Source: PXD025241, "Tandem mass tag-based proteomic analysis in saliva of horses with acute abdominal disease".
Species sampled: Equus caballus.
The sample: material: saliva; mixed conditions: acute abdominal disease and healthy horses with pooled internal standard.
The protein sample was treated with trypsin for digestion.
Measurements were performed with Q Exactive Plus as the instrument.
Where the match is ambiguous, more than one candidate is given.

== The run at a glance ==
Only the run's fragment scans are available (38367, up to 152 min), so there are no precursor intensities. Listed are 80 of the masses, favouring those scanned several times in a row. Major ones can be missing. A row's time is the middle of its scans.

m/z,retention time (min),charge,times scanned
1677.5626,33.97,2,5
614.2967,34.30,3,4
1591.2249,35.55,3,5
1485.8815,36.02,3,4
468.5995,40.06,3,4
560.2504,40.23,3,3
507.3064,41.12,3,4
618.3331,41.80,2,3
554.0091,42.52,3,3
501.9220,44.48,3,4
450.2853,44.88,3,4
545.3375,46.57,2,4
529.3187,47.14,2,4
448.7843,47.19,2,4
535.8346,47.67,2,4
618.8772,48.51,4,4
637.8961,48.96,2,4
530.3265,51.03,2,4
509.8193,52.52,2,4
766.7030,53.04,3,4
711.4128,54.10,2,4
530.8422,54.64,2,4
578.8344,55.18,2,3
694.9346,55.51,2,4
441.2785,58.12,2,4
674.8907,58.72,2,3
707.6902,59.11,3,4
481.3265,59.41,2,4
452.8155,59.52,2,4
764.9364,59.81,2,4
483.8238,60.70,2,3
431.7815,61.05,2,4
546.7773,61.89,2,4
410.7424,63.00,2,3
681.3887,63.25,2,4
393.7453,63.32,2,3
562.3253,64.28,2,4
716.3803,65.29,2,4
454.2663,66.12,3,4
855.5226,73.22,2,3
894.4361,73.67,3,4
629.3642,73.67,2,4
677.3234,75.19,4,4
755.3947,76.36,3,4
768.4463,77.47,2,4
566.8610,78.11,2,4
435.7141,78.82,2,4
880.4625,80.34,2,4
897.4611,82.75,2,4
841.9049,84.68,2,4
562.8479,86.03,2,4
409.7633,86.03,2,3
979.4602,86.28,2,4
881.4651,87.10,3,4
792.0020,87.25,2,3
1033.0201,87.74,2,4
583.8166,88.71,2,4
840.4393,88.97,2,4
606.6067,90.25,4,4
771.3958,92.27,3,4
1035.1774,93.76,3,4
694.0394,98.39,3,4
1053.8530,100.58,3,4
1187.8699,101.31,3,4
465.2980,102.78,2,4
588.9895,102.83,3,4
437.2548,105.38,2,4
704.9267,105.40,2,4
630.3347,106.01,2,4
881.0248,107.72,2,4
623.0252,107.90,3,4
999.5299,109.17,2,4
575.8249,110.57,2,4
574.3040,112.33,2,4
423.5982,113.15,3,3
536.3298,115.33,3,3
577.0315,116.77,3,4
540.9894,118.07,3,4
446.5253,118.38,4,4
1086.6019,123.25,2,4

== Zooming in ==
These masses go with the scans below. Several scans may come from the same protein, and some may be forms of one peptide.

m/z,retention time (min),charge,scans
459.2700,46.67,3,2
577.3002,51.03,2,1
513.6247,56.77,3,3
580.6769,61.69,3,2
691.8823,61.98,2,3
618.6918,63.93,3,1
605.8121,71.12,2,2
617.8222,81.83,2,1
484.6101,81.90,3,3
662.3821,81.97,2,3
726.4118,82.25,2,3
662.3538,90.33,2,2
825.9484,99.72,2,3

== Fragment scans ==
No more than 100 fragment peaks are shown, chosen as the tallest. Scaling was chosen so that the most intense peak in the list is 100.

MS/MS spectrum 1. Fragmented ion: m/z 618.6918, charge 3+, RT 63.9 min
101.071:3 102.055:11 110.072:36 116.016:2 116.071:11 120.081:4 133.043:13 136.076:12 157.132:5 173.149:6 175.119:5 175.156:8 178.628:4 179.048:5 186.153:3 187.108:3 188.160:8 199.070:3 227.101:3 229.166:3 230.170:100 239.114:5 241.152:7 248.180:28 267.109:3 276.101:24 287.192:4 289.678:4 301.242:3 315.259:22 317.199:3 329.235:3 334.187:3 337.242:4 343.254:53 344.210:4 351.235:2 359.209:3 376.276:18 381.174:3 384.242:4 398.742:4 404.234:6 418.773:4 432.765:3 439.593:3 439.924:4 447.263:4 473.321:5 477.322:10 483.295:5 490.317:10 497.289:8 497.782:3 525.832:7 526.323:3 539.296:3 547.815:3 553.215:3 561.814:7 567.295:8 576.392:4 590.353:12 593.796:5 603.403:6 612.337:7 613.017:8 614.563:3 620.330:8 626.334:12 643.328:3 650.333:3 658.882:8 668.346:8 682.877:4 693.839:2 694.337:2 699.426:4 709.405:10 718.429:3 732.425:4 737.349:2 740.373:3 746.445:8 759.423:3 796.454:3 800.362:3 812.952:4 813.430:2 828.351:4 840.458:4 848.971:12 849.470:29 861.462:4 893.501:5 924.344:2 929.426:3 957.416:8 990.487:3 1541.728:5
Best match: (tmt)-NK(tmt)YEEEINK(tmt) (0.90)
From: IF rod domain-containing protein (F7D281)
What each peak is: imm. E = 102.055 | imm. Y = 136.076 | tag ion = 230.170 | b1 = 344.210 | b2++ = 351.235 | y1 = 376.276 | b3++ = 432.765 | y2 = 490.317 | b4++ = 497.289 | b5++ = 561.814 | y3 = 603.403 | precursor-NH3+++ = 613.017 | b6++ = 626.334 | b7++ = 682.877

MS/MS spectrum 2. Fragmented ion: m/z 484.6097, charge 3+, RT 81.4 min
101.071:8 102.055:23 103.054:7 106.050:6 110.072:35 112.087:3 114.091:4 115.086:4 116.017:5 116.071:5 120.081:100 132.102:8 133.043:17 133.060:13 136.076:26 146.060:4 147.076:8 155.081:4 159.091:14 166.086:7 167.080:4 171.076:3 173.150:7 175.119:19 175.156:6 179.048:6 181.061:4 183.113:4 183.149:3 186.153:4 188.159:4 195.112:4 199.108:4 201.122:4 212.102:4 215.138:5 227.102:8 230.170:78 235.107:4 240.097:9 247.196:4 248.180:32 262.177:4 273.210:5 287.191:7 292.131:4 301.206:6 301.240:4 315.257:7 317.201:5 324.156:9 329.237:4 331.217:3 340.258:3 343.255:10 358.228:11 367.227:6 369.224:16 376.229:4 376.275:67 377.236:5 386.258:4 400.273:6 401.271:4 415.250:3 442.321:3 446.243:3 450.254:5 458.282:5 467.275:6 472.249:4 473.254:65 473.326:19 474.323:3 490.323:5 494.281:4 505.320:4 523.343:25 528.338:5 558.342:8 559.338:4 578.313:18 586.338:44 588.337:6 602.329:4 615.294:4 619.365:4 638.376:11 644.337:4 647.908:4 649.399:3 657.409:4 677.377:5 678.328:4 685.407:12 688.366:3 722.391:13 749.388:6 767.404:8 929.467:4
Best match: (tmt)-QDLVEDFK(tmt) (0.99)
From: IF rod domain-containing protein (F7D281)
What each peak is: imm. Q = 101.071 | imm. E = 102.055 | imm. F = 120.081 | tag ion = 230.170 | y2++ = 262.177 | b1 = 358.228 | y1 = 376.275 | b2 = 473.254 | y2 = 523.343 | a3 = 558.342 | b3 = 586.338 | y3 = 638.376 | a4 = 657.409 | b4 = 685.407 | y4 = 767.404 | b6 = 929.467

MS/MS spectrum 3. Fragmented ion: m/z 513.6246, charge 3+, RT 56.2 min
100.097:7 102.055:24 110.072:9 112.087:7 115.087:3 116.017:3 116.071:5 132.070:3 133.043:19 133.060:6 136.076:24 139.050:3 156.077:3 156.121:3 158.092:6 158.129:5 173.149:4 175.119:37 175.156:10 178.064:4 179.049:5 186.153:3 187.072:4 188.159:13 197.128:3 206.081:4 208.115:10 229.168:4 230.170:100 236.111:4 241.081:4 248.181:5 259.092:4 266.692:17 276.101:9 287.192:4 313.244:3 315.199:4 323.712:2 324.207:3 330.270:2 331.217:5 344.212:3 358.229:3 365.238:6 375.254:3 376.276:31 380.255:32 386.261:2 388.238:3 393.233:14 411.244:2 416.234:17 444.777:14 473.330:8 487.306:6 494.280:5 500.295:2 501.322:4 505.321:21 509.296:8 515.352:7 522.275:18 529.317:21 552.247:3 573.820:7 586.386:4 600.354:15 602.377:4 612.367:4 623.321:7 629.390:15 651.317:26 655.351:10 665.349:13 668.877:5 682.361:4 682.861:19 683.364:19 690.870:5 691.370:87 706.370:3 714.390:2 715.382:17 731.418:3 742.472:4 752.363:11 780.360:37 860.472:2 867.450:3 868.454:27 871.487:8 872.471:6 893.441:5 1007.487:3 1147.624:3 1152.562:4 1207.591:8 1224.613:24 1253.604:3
Best match: (tmt)-YEEEINK(tmt)R (0.99)
From: IF rod domain-containing protein (F7D281)
What each peak is: imm. E = 102.055 | imm. R-NH3 = 112.087 | imm. Y = 136.076 | y1-NH3 = 158.092 | y1 = 175.119 | tag ion = 230.170 | y2++ = 266.692 | y3-NH3++ = 315.199 | y3++ = 323.712 | a1 = 365.238 | y4++ = 380.255 | b1 = 393.233 | y5++ = 444.777 | a2 = 494.280 | y6-H2O++ = 500.295 | y6++ = 509.296 | y2-NH3 = 515.352 | b2 = 522.275 | y7++ = 573.820 | a3 = 623.321 | y3-NH3 = 629.390 | b3 = 651.317 | y4-NH3 = 742.472 | a4 = 752.363 | b4 = 780.360 | b5 = 893.441 | b6 = 1007.487

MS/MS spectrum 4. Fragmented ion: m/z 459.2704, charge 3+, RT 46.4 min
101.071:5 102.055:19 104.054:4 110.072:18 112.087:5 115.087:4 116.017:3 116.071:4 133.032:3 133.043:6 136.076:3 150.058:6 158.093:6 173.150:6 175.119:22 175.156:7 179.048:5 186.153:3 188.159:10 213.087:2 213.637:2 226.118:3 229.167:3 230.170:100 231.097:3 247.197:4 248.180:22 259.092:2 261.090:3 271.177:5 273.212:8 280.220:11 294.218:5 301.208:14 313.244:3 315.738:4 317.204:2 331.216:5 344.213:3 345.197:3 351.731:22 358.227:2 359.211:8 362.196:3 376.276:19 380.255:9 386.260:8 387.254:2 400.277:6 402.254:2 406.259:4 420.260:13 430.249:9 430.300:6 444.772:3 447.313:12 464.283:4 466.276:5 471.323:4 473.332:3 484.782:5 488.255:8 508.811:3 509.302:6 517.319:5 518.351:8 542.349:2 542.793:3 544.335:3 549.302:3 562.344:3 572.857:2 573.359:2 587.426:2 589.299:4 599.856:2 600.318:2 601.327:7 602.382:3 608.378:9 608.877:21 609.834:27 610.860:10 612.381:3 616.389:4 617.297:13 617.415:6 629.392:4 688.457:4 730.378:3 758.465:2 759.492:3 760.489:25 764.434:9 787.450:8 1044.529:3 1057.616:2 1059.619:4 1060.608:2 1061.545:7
Relative to scan 3, this peptide measures about 163.06 Da lighter. Recurring here: scan 3's y1, y4++, y5++ and y6++. Moved by the same mass: scan 3's b2 to 359.211 (b1 here), b3 to 488.255 (b2 here), b4 to 617.297 (b3 here), b5 to 730.378 (b4 here).
Best match: (tmt)-EEEINK(tmt)R (0.60)
From: IF rod domain-containing protein (F7D281), if the peptide is right
What each peak is: imm. E = 102.055 | imm. R-NH3 = 112.087 | y1-NH3 = 158.093 | y1 = 175.119 | tag ion = 230.170 | a1 = 331.216 | b1 = 359.211 | y4++ = 380.255 | y5++ = 444.772 | b2 = 488.255 | y6++ = 509.302 | a3 = 589.299 | b3 = 617.297 | y3-NH3 = 629.392 | b4 = 730.378 | y4 = 759.492

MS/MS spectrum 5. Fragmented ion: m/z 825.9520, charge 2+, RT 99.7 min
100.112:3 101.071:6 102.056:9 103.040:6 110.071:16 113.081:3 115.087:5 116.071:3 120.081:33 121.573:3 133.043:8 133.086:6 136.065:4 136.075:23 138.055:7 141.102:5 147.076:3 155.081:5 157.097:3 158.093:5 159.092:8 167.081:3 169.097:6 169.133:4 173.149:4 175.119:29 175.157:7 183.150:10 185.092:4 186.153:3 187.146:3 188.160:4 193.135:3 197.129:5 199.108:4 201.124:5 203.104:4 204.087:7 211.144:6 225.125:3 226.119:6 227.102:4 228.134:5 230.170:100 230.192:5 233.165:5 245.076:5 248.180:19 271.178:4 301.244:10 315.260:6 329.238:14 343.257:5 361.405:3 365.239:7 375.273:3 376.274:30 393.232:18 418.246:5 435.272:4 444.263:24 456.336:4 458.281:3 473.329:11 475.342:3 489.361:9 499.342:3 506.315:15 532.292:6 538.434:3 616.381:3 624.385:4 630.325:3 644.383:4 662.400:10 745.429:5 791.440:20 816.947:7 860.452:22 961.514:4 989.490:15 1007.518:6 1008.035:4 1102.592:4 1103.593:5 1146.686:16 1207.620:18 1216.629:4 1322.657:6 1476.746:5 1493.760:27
Best match: (tmt)-VDSLTDEINFLR (0.99)
From: IF rod domain-containing protein (F7D281)
What each peak is: imm. E = 102.056 | imm. F = 120.081 | y1-NH3 = 158.093 | y1 = 175.119 | tag ion = 230.170 | y2-NH3 = 271.178 | a1 = 301.244 | b1 = 329.238 | y3-NH3 = 418.246 | y3 = 435.272 | b2 = 444.263 | y4-NH3 = 532.292 | b4 = 644.383 | y5 = 662.400 | b5 = 745.429 | y6 = 791.440 | precursor-H2O++ = 816.947 | b6 = 860.452 | b7 = 989.490 | y8 = 1007.518 | b8 = 1102.592 | y9-NH3 = 1103.593 | y10 = 1207.620 | b9 = 1216.629 | y11 = 1322.657

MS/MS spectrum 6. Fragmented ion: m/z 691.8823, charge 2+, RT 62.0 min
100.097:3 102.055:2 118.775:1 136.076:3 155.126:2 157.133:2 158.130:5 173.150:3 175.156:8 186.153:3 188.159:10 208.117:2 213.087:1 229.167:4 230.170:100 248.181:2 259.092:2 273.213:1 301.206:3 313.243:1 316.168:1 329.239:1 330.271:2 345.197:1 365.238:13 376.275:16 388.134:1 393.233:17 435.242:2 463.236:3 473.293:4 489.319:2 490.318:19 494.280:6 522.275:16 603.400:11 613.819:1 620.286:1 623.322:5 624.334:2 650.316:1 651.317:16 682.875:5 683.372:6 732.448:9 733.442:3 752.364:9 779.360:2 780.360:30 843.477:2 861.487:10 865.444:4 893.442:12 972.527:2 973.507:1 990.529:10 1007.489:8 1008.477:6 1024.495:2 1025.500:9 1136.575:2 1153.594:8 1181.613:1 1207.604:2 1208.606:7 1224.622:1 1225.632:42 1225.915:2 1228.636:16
Against scan 3, the neutral mass is about 156.10 Da lighter. Recurring here: scan 3's b1, b2, b3, b4, b5 and b6.
Best match: (tmt)-YEEEINK(tmt) (0.99)
From: IF rod domain-containing protein (F7D281)
What each peak is: imm. E = 102.055 | imm. Y = 136.076 | tag ion = 230.170 | EE internal = 259.092 | a1 = 365.238 | y1 = 376.275 | EEE internal = 388.134 | b1 = 393.233 | y2-NH3 = 473.293 | y2 = 490.318 | a2 = 494.280 | b2 = 522.275 | y3 = 603.400 | a3 = 623.322 | b3 = 651.317 | precursor-H2O++ = 682.875 | precursor-NH3++ = 683.372 | y4 = 732.448 | a4 = 752.364 | b4 = 780.360 | y5-H2O = 843.477 | y5 = 861.487 | a5 = 865.444 | b5 = 893.442 | y6-H2O = 972.527 | y6-NH3 = 973.507 | y6 = 990.529 | b6 = 1007.489

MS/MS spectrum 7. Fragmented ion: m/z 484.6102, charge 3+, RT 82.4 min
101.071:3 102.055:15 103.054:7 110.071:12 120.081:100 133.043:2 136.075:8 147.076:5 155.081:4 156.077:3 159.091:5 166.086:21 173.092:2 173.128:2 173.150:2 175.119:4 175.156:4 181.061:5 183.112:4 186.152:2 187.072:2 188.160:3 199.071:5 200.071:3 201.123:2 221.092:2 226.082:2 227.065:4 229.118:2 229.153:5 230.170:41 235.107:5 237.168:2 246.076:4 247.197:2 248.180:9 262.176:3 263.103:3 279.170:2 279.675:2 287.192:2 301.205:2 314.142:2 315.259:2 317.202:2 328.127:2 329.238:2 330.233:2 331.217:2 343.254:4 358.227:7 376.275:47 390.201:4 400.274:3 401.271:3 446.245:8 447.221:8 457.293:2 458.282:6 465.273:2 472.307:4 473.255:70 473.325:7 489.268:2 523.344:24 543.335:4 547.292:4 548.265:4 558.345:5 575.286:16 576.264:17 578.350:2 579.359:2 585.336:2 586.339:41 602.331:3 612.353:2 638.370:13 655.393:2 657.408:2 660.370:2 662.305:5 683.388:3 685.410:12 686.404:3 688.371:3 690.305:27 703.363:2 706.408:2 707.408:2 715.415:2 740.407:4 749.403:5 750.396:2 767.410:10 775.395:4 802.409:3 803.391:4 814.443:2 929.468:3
Same precursor as scan 2. Recurring here: that scan's b3, b4, b6, y1, y2, y2++, y3 and y4.
Best match: (tmt)-QDLVEDFK(tmt) (0.99)
From: IF rod domain-containing protein (F7D281)
What each peak is: imm. Q = 101.071 | imm. E = 102.055 | imm. F = 120.081 | DL-CO internal = 201.123 | DL internal = 229.118 | tag ion = 230.170 | DF-CO internal = 235.107 | y2++ = 262.176 | DF internal = 263.103 | a1 = 330.233 | b1 = 358.227 | y1 = 376.275 | b2 = 473.255 | y2 = 523.344 | a3 = 558.345 | b3 = 586.339 | y3 = 638.370 | a4 = 657.408 | b4 = 685.410 | y4-H2O = 749.403 | y4 = 767.410 | b5 = 814.443 | b6 = 929.468

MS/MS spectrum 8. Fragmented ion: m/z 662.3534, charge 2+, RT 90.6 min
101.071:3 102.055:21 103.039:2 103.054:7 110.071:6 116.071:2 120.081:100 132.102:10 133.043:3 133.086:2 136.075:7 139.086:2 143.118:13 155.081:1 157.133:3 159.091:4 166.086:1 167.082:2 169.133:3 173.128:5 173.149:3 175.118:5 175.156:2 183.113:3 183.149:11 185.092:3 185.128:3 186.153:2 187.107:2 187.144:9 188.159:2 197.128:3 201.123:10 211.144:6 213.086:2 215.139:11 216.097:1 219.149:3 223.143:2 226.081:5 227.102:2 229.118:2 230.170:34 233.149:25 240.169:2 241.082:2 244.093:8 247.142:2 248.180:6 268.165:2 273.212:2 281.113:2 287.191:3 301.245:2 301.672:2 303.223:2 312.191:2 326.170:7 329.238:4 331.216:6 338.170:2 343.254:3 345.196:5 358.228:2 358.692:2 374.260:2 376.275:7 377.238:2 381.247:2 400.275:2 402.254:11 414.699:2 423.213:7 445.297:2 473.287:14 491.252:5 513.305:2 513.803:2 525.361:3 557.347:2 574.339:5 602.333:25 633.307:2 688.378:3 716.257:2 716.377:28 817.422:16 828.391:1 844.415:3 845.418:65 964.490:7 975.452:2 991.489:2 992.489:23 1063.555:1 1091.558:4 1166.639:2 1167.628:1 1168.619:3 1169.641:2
Best match: (tmt)-TAAENEFVTL (0.99)
From: IF rod domain-containing protein (F7D281)
What each peak is: imm. E = 102.055 | imm. F = 120.081 | y1 = 132.102 | VT-CO internal = 173.128 | VT-H2O internal = 183.113 | VT internal = 201.123 | y2-H2O = 215.139 | EN-CO internal = 216.097 | FV-CO internal = 219.149 | EN-H2O internal = 226.081 | tag ion = 230.170 | y2 = 233.149 | EN internal = 244.093 | FV internal = 247.142 | a1 = 303.223 | b1 = 331.216 | a2 = 374.260 | b2 = 402.254 | a3 = 445.297 | b3 = 473.287 | a4 = 574.339 | b4 = 602.333 | a5 = 688.378 | b5 = 716.377 | a6 = 817.422 | b6-NH3 = 828.391 | b6 = 845.418 | a7 = 964.490 | b7-NH3 = 975.452 | b7 = 992.489 | a8 = 1063.555 | b8 = 1091.558

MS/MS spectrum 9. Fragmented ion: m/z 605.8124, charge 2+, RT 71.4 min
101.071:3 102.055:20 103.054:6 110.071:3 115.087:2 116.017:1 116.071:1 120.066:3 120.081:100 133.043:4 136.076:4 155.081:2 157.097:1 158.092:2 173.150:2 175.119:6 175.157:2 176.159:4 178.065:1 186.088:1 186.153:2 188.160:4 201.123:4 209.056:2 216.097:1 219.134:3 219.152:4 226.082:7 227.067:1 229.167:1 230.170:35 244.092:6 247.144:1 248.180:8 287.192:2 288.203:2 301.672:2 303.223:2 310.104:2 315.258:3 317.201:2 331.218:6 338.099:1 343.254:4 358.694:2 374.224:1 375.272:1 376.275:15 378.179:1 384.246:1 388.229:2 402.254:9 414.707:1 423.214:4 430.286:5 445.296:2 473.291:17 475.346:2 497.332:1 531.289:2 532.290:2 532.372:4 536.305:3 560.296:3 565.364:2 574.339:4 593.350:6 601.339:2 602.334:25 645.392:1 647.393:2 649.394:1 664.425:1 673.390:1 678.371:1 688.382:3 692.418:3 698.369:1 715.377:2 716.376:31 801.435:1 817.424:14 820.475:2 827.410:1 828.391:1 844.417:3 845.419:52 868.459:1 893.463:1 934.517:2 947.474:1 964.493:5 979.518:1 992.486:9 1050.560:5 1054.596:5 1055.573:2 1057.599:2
Relative to scan 8, this peptide measures about 113.08 Da lighter. The peaks in common include scan 8's b1, b2, b3, b4, b5, b6 and b7. Moved by the same mass: scan 8's y2 to 120.066 (y1 here).
Best match: (tmt)-TAAENEFVT (0.99)
From: IF rod domain-containing protein (F7D281)
What each peak is: y1-H2O = 102.055 | y1 = 120.066 | imm. F = 120.081 | y2-H2O = 201.123 | EN-CO internal = 216.097 | y2 = 219.134 | EN-H2O internal = 226.082 | tag ion = 230.170 | EN internal = 244.092 | FV internal = 247.144 | a1 = 303.223 | b1 = 331.218 | b2-H2O = 384.246 | b2 = 402.254 | a3 = 445.296 | b3 = 473.291 | a4 = 574.339 | b4 = 602.334 | a5 = 688.382 | b5-H2O = 698.369 | b5 = 716.376 | a6 = 817.424 | b6-H2O = 827.410 | b6-NH3 = 828.391 | b6 = 845.419 | a7 = 964.493 | b7 = 992.486

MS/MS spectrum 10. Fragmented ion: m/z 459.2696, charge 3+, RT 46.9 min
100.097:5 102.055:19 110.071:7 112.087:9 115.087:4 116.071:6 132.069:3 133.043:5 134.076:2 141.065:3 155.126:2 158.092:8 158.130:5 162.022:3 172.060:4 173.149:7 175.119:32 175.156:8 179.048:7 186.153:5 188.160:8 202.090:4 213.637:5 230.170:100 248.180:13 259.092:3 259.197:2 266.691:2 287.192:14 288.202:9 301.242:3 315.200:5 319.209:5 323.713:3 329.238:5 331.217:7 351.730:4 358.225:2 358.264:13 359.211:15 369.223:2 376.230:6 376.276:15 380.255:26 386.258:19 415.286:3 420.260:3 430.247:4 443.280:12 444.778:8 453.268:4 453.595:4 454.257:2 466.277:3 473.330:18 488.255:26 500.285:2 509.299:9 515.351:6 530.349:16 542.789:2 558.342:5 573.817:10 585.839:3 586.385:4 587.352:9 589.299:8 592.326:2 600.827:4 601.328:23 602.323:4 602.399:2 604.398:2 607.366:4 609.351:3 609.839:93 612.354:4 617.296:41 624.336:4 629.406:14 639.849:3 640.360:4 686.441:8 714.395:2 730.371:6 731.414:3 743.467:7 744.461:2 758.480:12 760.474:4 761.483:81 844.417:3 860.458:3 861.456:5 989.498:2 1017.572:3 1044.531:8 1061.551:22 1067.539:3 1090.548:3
Against scan 3, the neutral mass is about 163.06 Da lighter. Shared peaks include that scan's y1, y2++, y3++, y4++, y5++ and y6++. Shifted by that mass: that scan's b2 to 359.211 (b1 here), b3 to 488.255 (b2 here), b4 to 617.296 (b3 here), b5 to 730.371 (b4 here), b6 to 844.417 (b5 here).
Best match: (tmt)-EEEINK(tmt)R (0.99)
From: IF rod domain-containing protein (F7D281)
What each peak is: imm. E = 102.055 | imm. R-NH3 = 112.087 | y1-NH3 = 158.092 | y1 = 175.119 | tag ion = 230.170 | y2++ = 266.691 | y3-NH3++ = 315.200 | y3++ = 323.713 | a1 = 331.217 | b1 = 359.211 | y4++ = 380.255 | y5++ = 444.778 | precursor-H2O+++ = 453.268 | precursor-NH3+++ = 453.595 | b2 = 488.255 | y6-H2O++ = 500.285 | y6++ = 509.299 | y2-NH3 = 515.351 | a3 = 589.299 | b3 = 617.296 | b4 = 730.371 | b5 = 844.417

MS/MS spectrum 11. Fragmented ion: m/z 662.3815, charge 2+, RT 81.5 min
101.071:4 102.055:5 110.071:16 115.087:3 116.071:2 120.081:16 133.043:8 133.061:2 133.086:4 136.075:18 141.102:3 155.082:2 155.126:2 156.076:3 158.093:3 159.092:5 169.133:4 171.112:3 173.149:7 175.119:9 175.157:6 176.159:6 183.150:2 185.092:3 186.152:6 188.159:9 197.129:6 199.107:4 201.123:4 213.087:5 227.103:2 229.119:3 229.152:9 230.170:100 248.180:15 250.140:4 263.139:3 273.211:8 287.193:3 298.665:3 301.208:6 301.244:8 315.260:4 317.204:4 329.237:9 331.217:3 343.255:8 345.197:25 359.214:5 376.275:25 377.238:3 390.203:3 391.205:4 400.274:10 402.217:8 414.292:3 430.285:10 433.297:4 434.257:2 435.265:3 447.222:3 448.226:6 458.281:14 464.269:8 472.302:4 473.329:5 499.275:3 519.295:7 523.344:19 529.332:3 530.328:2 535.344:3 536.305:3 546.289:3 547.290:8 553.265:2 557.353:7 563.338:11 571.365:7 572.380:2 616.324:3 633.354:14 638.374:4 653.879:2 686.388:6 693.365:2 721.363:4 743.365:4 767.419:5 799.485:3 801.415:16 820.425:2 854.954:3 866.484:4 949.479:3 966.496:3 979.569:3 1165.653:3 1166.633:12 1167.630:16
Relative to scan 2, the neutral mass is about 128.06 Da lighter. Recurring here: scan 2's y1, y2, y3 and y4. Moved by the same mass: scan 2's b2 to 345.197 (b1 here), b3 to 458.281 (b2 here), b4 to 557.353 (b3 here), b6 to 801.415 (b5 here).
Best match: (tmt)-DLVEDFK(tmt) (0.99)
From: IF rod domain-containing protein (F7D281)
What each peak is: imm. E = 102.055 | imm. F = 120.081 | tag ion = 230.170 | a1 = 317.204 | b1 = 345.197 | y1 = 376.275 | a2 = 430.285 | b2 = 458.281 | y2 = 523.344 | b3 = 557.353 | y3 = 638.374 | precursor-NH3++ = 653.879 | b4 = 686.388 | y4 = 767.419 | b5 = 801.415 | y5 = 866.484 | y6 = 979.569

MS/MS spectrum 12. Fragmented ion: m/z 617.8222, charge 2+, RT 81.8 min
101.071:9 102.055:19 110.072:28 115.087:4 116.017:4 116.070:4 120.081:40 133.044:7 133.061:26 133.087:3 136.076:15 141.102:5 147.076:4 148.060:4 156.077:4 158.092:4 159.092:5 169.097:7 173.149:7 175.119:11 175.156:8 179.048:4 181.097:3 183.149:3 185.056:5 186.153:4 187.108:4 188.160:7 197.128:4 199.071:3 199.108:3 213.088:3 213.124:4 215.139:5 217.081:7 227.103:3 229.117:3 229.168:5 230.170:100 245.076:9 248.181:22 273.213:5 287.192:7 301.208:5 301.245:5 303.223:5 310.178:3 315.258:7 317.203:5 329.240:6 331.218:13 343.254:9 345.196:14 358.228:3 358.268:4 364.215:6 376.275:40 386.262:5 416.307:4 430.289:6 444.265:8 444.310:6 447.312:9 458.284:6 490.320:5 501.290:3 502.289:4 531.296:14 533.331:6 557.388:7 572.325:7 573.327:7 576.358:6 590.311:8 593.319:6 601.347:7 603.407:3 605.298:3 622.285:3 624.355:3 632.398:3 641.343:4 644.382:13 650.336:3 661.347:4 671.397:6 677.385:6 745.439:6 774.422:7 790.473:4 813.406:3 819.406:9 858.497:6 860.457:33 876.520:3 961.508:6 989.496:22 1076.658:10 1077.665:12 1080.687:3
Against scan 5, the neutral mass is about 416.26 Da lighter. The peaks in common include that scan's b1, b2, b4, b5, b6 and b7.
Best match: (tmt)-VDSLTDEIN (0.99)
From: IF rod domain-containing protein (F7D281)
What each peak is: imm. E = 102.055 | y1 = 133.061 | y2-NH3 = 229.117 | tag ion = 230.170 | a1 = 301.245 | b1 = 329.240 | b2 = 444.265 | b3 = 531.296 | b4 = 644.382 | b5 = 745.439 | b6 = 860.457 | a7 = 961.508 | b7 = 989.496

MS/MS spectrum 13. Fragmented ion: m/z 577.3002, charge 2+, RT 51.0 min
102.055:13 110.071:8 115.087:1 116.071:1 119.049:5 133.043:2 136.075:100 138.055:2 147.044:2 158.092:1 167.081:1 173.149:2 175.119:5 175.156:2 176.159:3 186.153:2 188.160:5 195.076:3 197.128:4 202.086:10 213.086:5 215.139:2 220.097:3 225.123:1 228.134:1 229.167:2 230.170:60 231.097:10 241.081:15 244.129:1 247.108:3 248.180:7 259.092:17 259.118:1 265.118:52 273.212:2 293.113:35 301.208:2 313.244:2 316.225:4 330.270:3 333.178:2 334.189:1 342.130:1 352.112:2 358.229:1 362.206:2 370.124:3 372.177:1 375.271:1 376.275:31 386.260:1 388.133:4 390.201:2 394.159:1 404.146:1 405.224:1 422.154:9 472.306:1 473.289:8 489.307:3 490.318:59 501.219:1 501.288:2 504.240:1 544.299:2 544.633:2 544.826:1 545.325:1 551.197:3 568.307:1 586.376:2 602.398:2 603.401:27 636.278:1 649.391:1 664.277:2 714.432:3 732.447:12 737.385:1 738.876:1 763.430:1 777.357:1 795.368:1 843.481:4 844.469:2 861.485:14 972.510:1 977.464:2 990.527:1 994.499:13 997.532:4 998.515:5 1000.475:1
Relative to scan 6, the neutral mass is about 229.16 Da lighter. Shared peaks include scan 6's y1, y2, y3, y4, y5 and y6. Moved by the same mass: scan 6's b2 to 293.113, b3 to 422.154, b4 to 551.197, b5 to 664.277.
Best match: YEEEINK(tmt) (0.99)
From: IF rod domain-containing protein (F7D281)
What each peak is: imm. E = 102.055 | imm. Y = 136.075 | IN internal = 228.134 | tag ion = 230.170 | EE-CO internal = 231.097 | EE-H2O internal = 241.081 | EE internal = 259.092 | a2 = 265.118 | b2 = 293.113 | EEE-H2O internal = 370.124 | EEI internal = 372.177 | y1 = 376.275 | EEE internal = 388.133 | a3 = 394.159 | b3-H2O = 404.146 | b3 = 422.154 | y2-H2O = 472.306 | y2-NH3 = 473.289 | y2 = 490.318 | EEEI internal = 501.219 | b4 = 551.197 | y3-NH3 = 586.376 | y3 = 603.401 | b5 = 664.277 | y4-H2O = 714.432 | y4 = 732.447 | y5-H2O = 843.481 | y5 = 861.485 | y6-H2O = 972.510 | y6 = 990.527

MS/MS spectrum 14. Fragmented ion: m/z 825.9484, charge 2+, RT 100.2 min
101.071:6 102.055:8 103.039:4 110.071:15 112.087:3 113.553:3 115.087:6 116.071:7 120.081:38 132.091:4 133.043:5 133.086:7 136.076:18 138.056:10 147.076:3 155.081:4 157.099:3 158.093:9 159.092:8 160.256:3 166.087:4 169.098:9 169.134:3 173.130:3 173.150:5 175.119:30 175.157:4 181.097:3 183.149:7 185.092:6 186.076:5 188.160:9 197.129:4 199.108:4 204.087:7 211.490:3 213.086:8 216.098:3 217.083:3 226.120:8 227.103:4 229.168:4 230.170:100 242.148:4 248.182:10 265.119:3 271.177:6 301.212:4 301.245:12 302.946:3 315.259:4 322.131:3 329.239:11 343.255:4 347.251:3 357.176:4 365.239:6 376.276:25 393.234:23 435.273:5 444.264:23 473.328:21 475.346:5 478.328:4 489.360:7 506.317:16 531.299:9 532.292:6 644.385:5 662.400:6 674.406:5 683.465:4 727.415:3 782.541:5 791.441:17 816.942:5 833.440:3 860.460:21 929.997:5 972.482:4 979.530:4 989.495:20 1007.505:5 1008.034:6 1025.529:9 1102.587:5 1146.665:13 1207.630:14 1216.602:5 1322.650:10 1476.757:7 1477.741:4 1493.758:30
Same precursor as scan 5. Recurring here: scan 5's b8, y1, y3, y5, y6, y8, y10 and y11.
Best match: (tmt)-VDSLTDEINFLR (0.99)
From: IF rod domain-containing protein (F7D281)
What each peak is: imm. E = 102.055 | imm. R-NH3 = 112.087 | imm. F = 120.081 | y1-NH3 = 158.093 | y1 = 175.119 | tag ion = 230.170 | y2-NH3 = 271.177 | a1 = 301.245 | b1 = 329.239 | EIN internal = 357.176 | y3 = 435.273 | b2 = 444.264 | b3 = 531.299 | y4-NH3 = 532.292 | b4 = 644.385 | y5 = 662.400 | b5-H2O = 727.415 | y6 = 791.441 | precursor-H2O++ = 816.942 | b6 = 860.460 | b7 = 989.495 | y8 = 1007.505 | b8 = 1102.587 | y10 = 1207.630 | b9 = 1216.602 | y11 = 1322.650 | b11 = 1476.757

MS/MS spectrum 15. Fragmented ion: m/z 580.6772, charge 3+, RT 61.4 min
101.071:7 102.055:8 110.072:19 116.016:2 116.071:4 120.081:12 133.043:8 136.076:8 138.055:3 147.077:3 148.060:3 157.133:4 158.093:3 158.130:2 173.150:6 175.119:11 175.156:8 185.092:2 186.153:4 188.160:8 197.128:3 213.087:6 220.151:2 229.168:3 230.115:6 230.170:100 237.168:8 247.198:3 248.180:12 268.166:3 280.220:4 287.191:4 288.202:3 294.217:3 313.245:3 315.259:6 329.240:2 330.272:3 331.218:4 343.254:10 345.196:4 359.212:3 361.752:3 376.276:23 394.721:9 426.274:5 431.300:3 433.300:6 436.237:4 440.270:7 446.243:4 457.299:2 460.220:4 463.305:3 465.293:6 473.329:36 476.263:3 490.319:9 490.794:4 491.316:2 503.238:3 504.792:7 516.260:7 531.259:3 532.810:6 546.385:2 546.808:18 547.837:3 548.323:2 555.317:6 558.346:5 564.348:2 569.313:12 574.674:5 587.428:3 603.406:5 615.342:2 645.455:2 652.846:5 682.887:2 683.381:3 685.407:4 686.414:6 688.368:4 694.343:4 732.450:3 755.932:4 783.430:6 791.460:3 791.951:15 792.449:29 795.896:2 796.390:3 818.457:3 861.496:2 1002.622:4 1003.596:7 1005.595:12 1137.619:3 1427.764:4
Relative to scan 1, the neutral mass is about 114.04 Da lighter. Shared peaks include scan 1's y1, y2 and y3. Shifted by that mass, divided by the ion's charge: scan 1's b2++ to 294.217 (b1++ here), b4++ to 440.270 (b3++ here), b5++ to 504.792 (b4++ here), b6++ to 569.313 (b5++ here).
Best match: (tmt)-K(tmt)YEEEINK(tmt) (0.85)
From: IF rod domain-containing protein (F7D281)
What each peak is: imm. E = 102.055 | imm. Y = 136.076 | tag ion = 230.170 | b1++ = 294.217 | y1 = 376.276 | b3++ = 440.270 | y2 = 490.319 | b4++ = 504.792 | b5++ = 569.313 | precursor-H2O+++ = 574.674 | b1 = 587.428 | y3 = 603.406 | y4 = 732.450 | y5 = 861.496 | b5 = 1137.619

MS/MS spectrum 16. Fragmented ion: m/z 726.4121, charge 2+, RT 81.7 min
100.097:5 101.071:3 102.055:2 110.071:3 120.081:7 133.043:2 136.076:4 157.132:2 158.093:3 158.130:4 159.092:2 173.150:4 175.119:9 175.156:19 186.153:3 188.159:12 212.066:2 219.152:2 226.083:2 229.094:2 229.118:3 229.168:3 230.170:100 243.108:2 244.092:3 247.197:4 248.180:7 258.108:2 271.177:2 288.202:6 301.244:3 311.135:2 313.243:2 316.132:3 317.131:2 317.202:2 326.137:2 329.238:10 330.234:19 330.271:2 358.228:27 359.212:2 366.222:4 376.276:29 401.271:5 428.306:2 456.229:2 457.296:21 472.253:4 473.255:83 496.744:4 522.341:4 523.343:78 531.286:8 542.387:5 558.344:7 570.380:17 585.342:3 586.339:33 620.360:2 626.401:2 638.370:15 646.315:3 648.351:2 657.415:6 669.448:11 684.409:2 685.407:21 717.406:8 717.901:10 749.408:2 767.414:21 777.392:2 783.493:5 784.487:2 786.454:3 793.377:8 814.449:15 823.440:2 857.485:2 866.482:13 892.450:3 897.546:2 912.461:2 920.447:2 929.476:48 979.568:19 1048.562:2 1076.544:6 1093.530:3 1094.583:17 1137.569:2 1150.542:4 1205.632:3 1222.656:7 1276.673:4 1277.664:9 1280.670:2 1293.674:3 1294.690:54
The same neutral mass as scan 7, in a different charge state. Shared peaks include that scan's b3, b4, b5, b6, y1, y2, y3 and y4.
Best match: (tmt)-QDLVEDFK(tmt) (0.99)
From: IF rod domain-containing protein (F7D281)
What each peak is: imm. Q = 101.071 | imm. E = 102.055 | imm. F = 120.081 | DL internal = 229.118 | tag ion = 230.170 | a1 = 330.234 | b1 = 358.228 | y1 = 376.276 | b2-NH3 = 456.229 | b2 = 473.255 | y2 = 523.343 | a3 = 558.344 | b3 = 586.339 | y3-H2O = 620.360 | y3 = 638.370 | a4 = 657.415 | b4 = 685.407 | precursor-H2O++ = 717.406 | precursor-NH3++ = 717.901 | y4-H2O = 749.408 | y4 = 767.414 | a5 = 786.454 | b5 = 814.449 | y5 = 866.482 | b6 = 929.476 | y6 = 979.568 | b7 = 1076.544 | y7 = 1094.583

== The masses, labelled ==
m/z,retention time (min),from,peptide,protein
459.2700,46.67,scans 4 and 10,(tmt)-EEEINK(tmt)R,IF rod domain-containing protein (F7D281)
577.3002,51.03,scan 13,YEEEINK(tmt),IF rod domain-containing protein (F7D281)
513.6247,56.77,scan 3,(tmt)-YEEEINK(tmt)R,IF rod domain-containing protein (F7D281)
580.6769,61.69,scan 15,(tmt)-K(tmt)YEEEINK(tmt),IF rod domain-containing protein (F7D281)
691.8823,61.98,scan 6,(tmt)-YEEEINK(tmt),IF rod domain-containing protein (F7D281)
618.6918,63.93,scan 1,(tmt)-NK(tmt)YEEEINK(tmt),IF rod domain-containing protein (F7D281)
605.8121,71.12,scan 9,(tmt)-TAAENEFVT,IF rod domain-containing protein (F7D281)
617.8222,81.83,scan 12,(tmt)-VDSLTDEIN,IF rod domain-containing protein (F7D281)
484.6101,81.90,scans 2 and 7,(tmt)-QDLVEDFK(tmt),IF rod domain-containing protein (F7D281)
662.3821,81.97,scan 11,(tmt)-DLVEDFK(tmt),IF rod domain-containing protein (F7D281)
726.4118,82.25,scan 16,(tmt)-QDLVEDFK(tmt),IF rod domain-containing protein (F7D281)
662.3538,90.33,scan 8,(tmt)-TAAENEFVTL,IF rod domain-containing protein (F7D281)
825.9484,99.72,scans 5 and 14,(tmt)-VDSLTDEINFLR,IF rod domain-containing protein (F7D281)

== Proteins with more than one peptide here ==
- Scans 1, 2, 3, 5, 6, 7, 8, 9, 10, 11, 12, 13, 14, 15 and 16: 11 peptides of IF rod domain-containing protein (F7D281). These scans cover residues 264-291 and 309-320 of its 595 residues. Scan 4 may belong here too.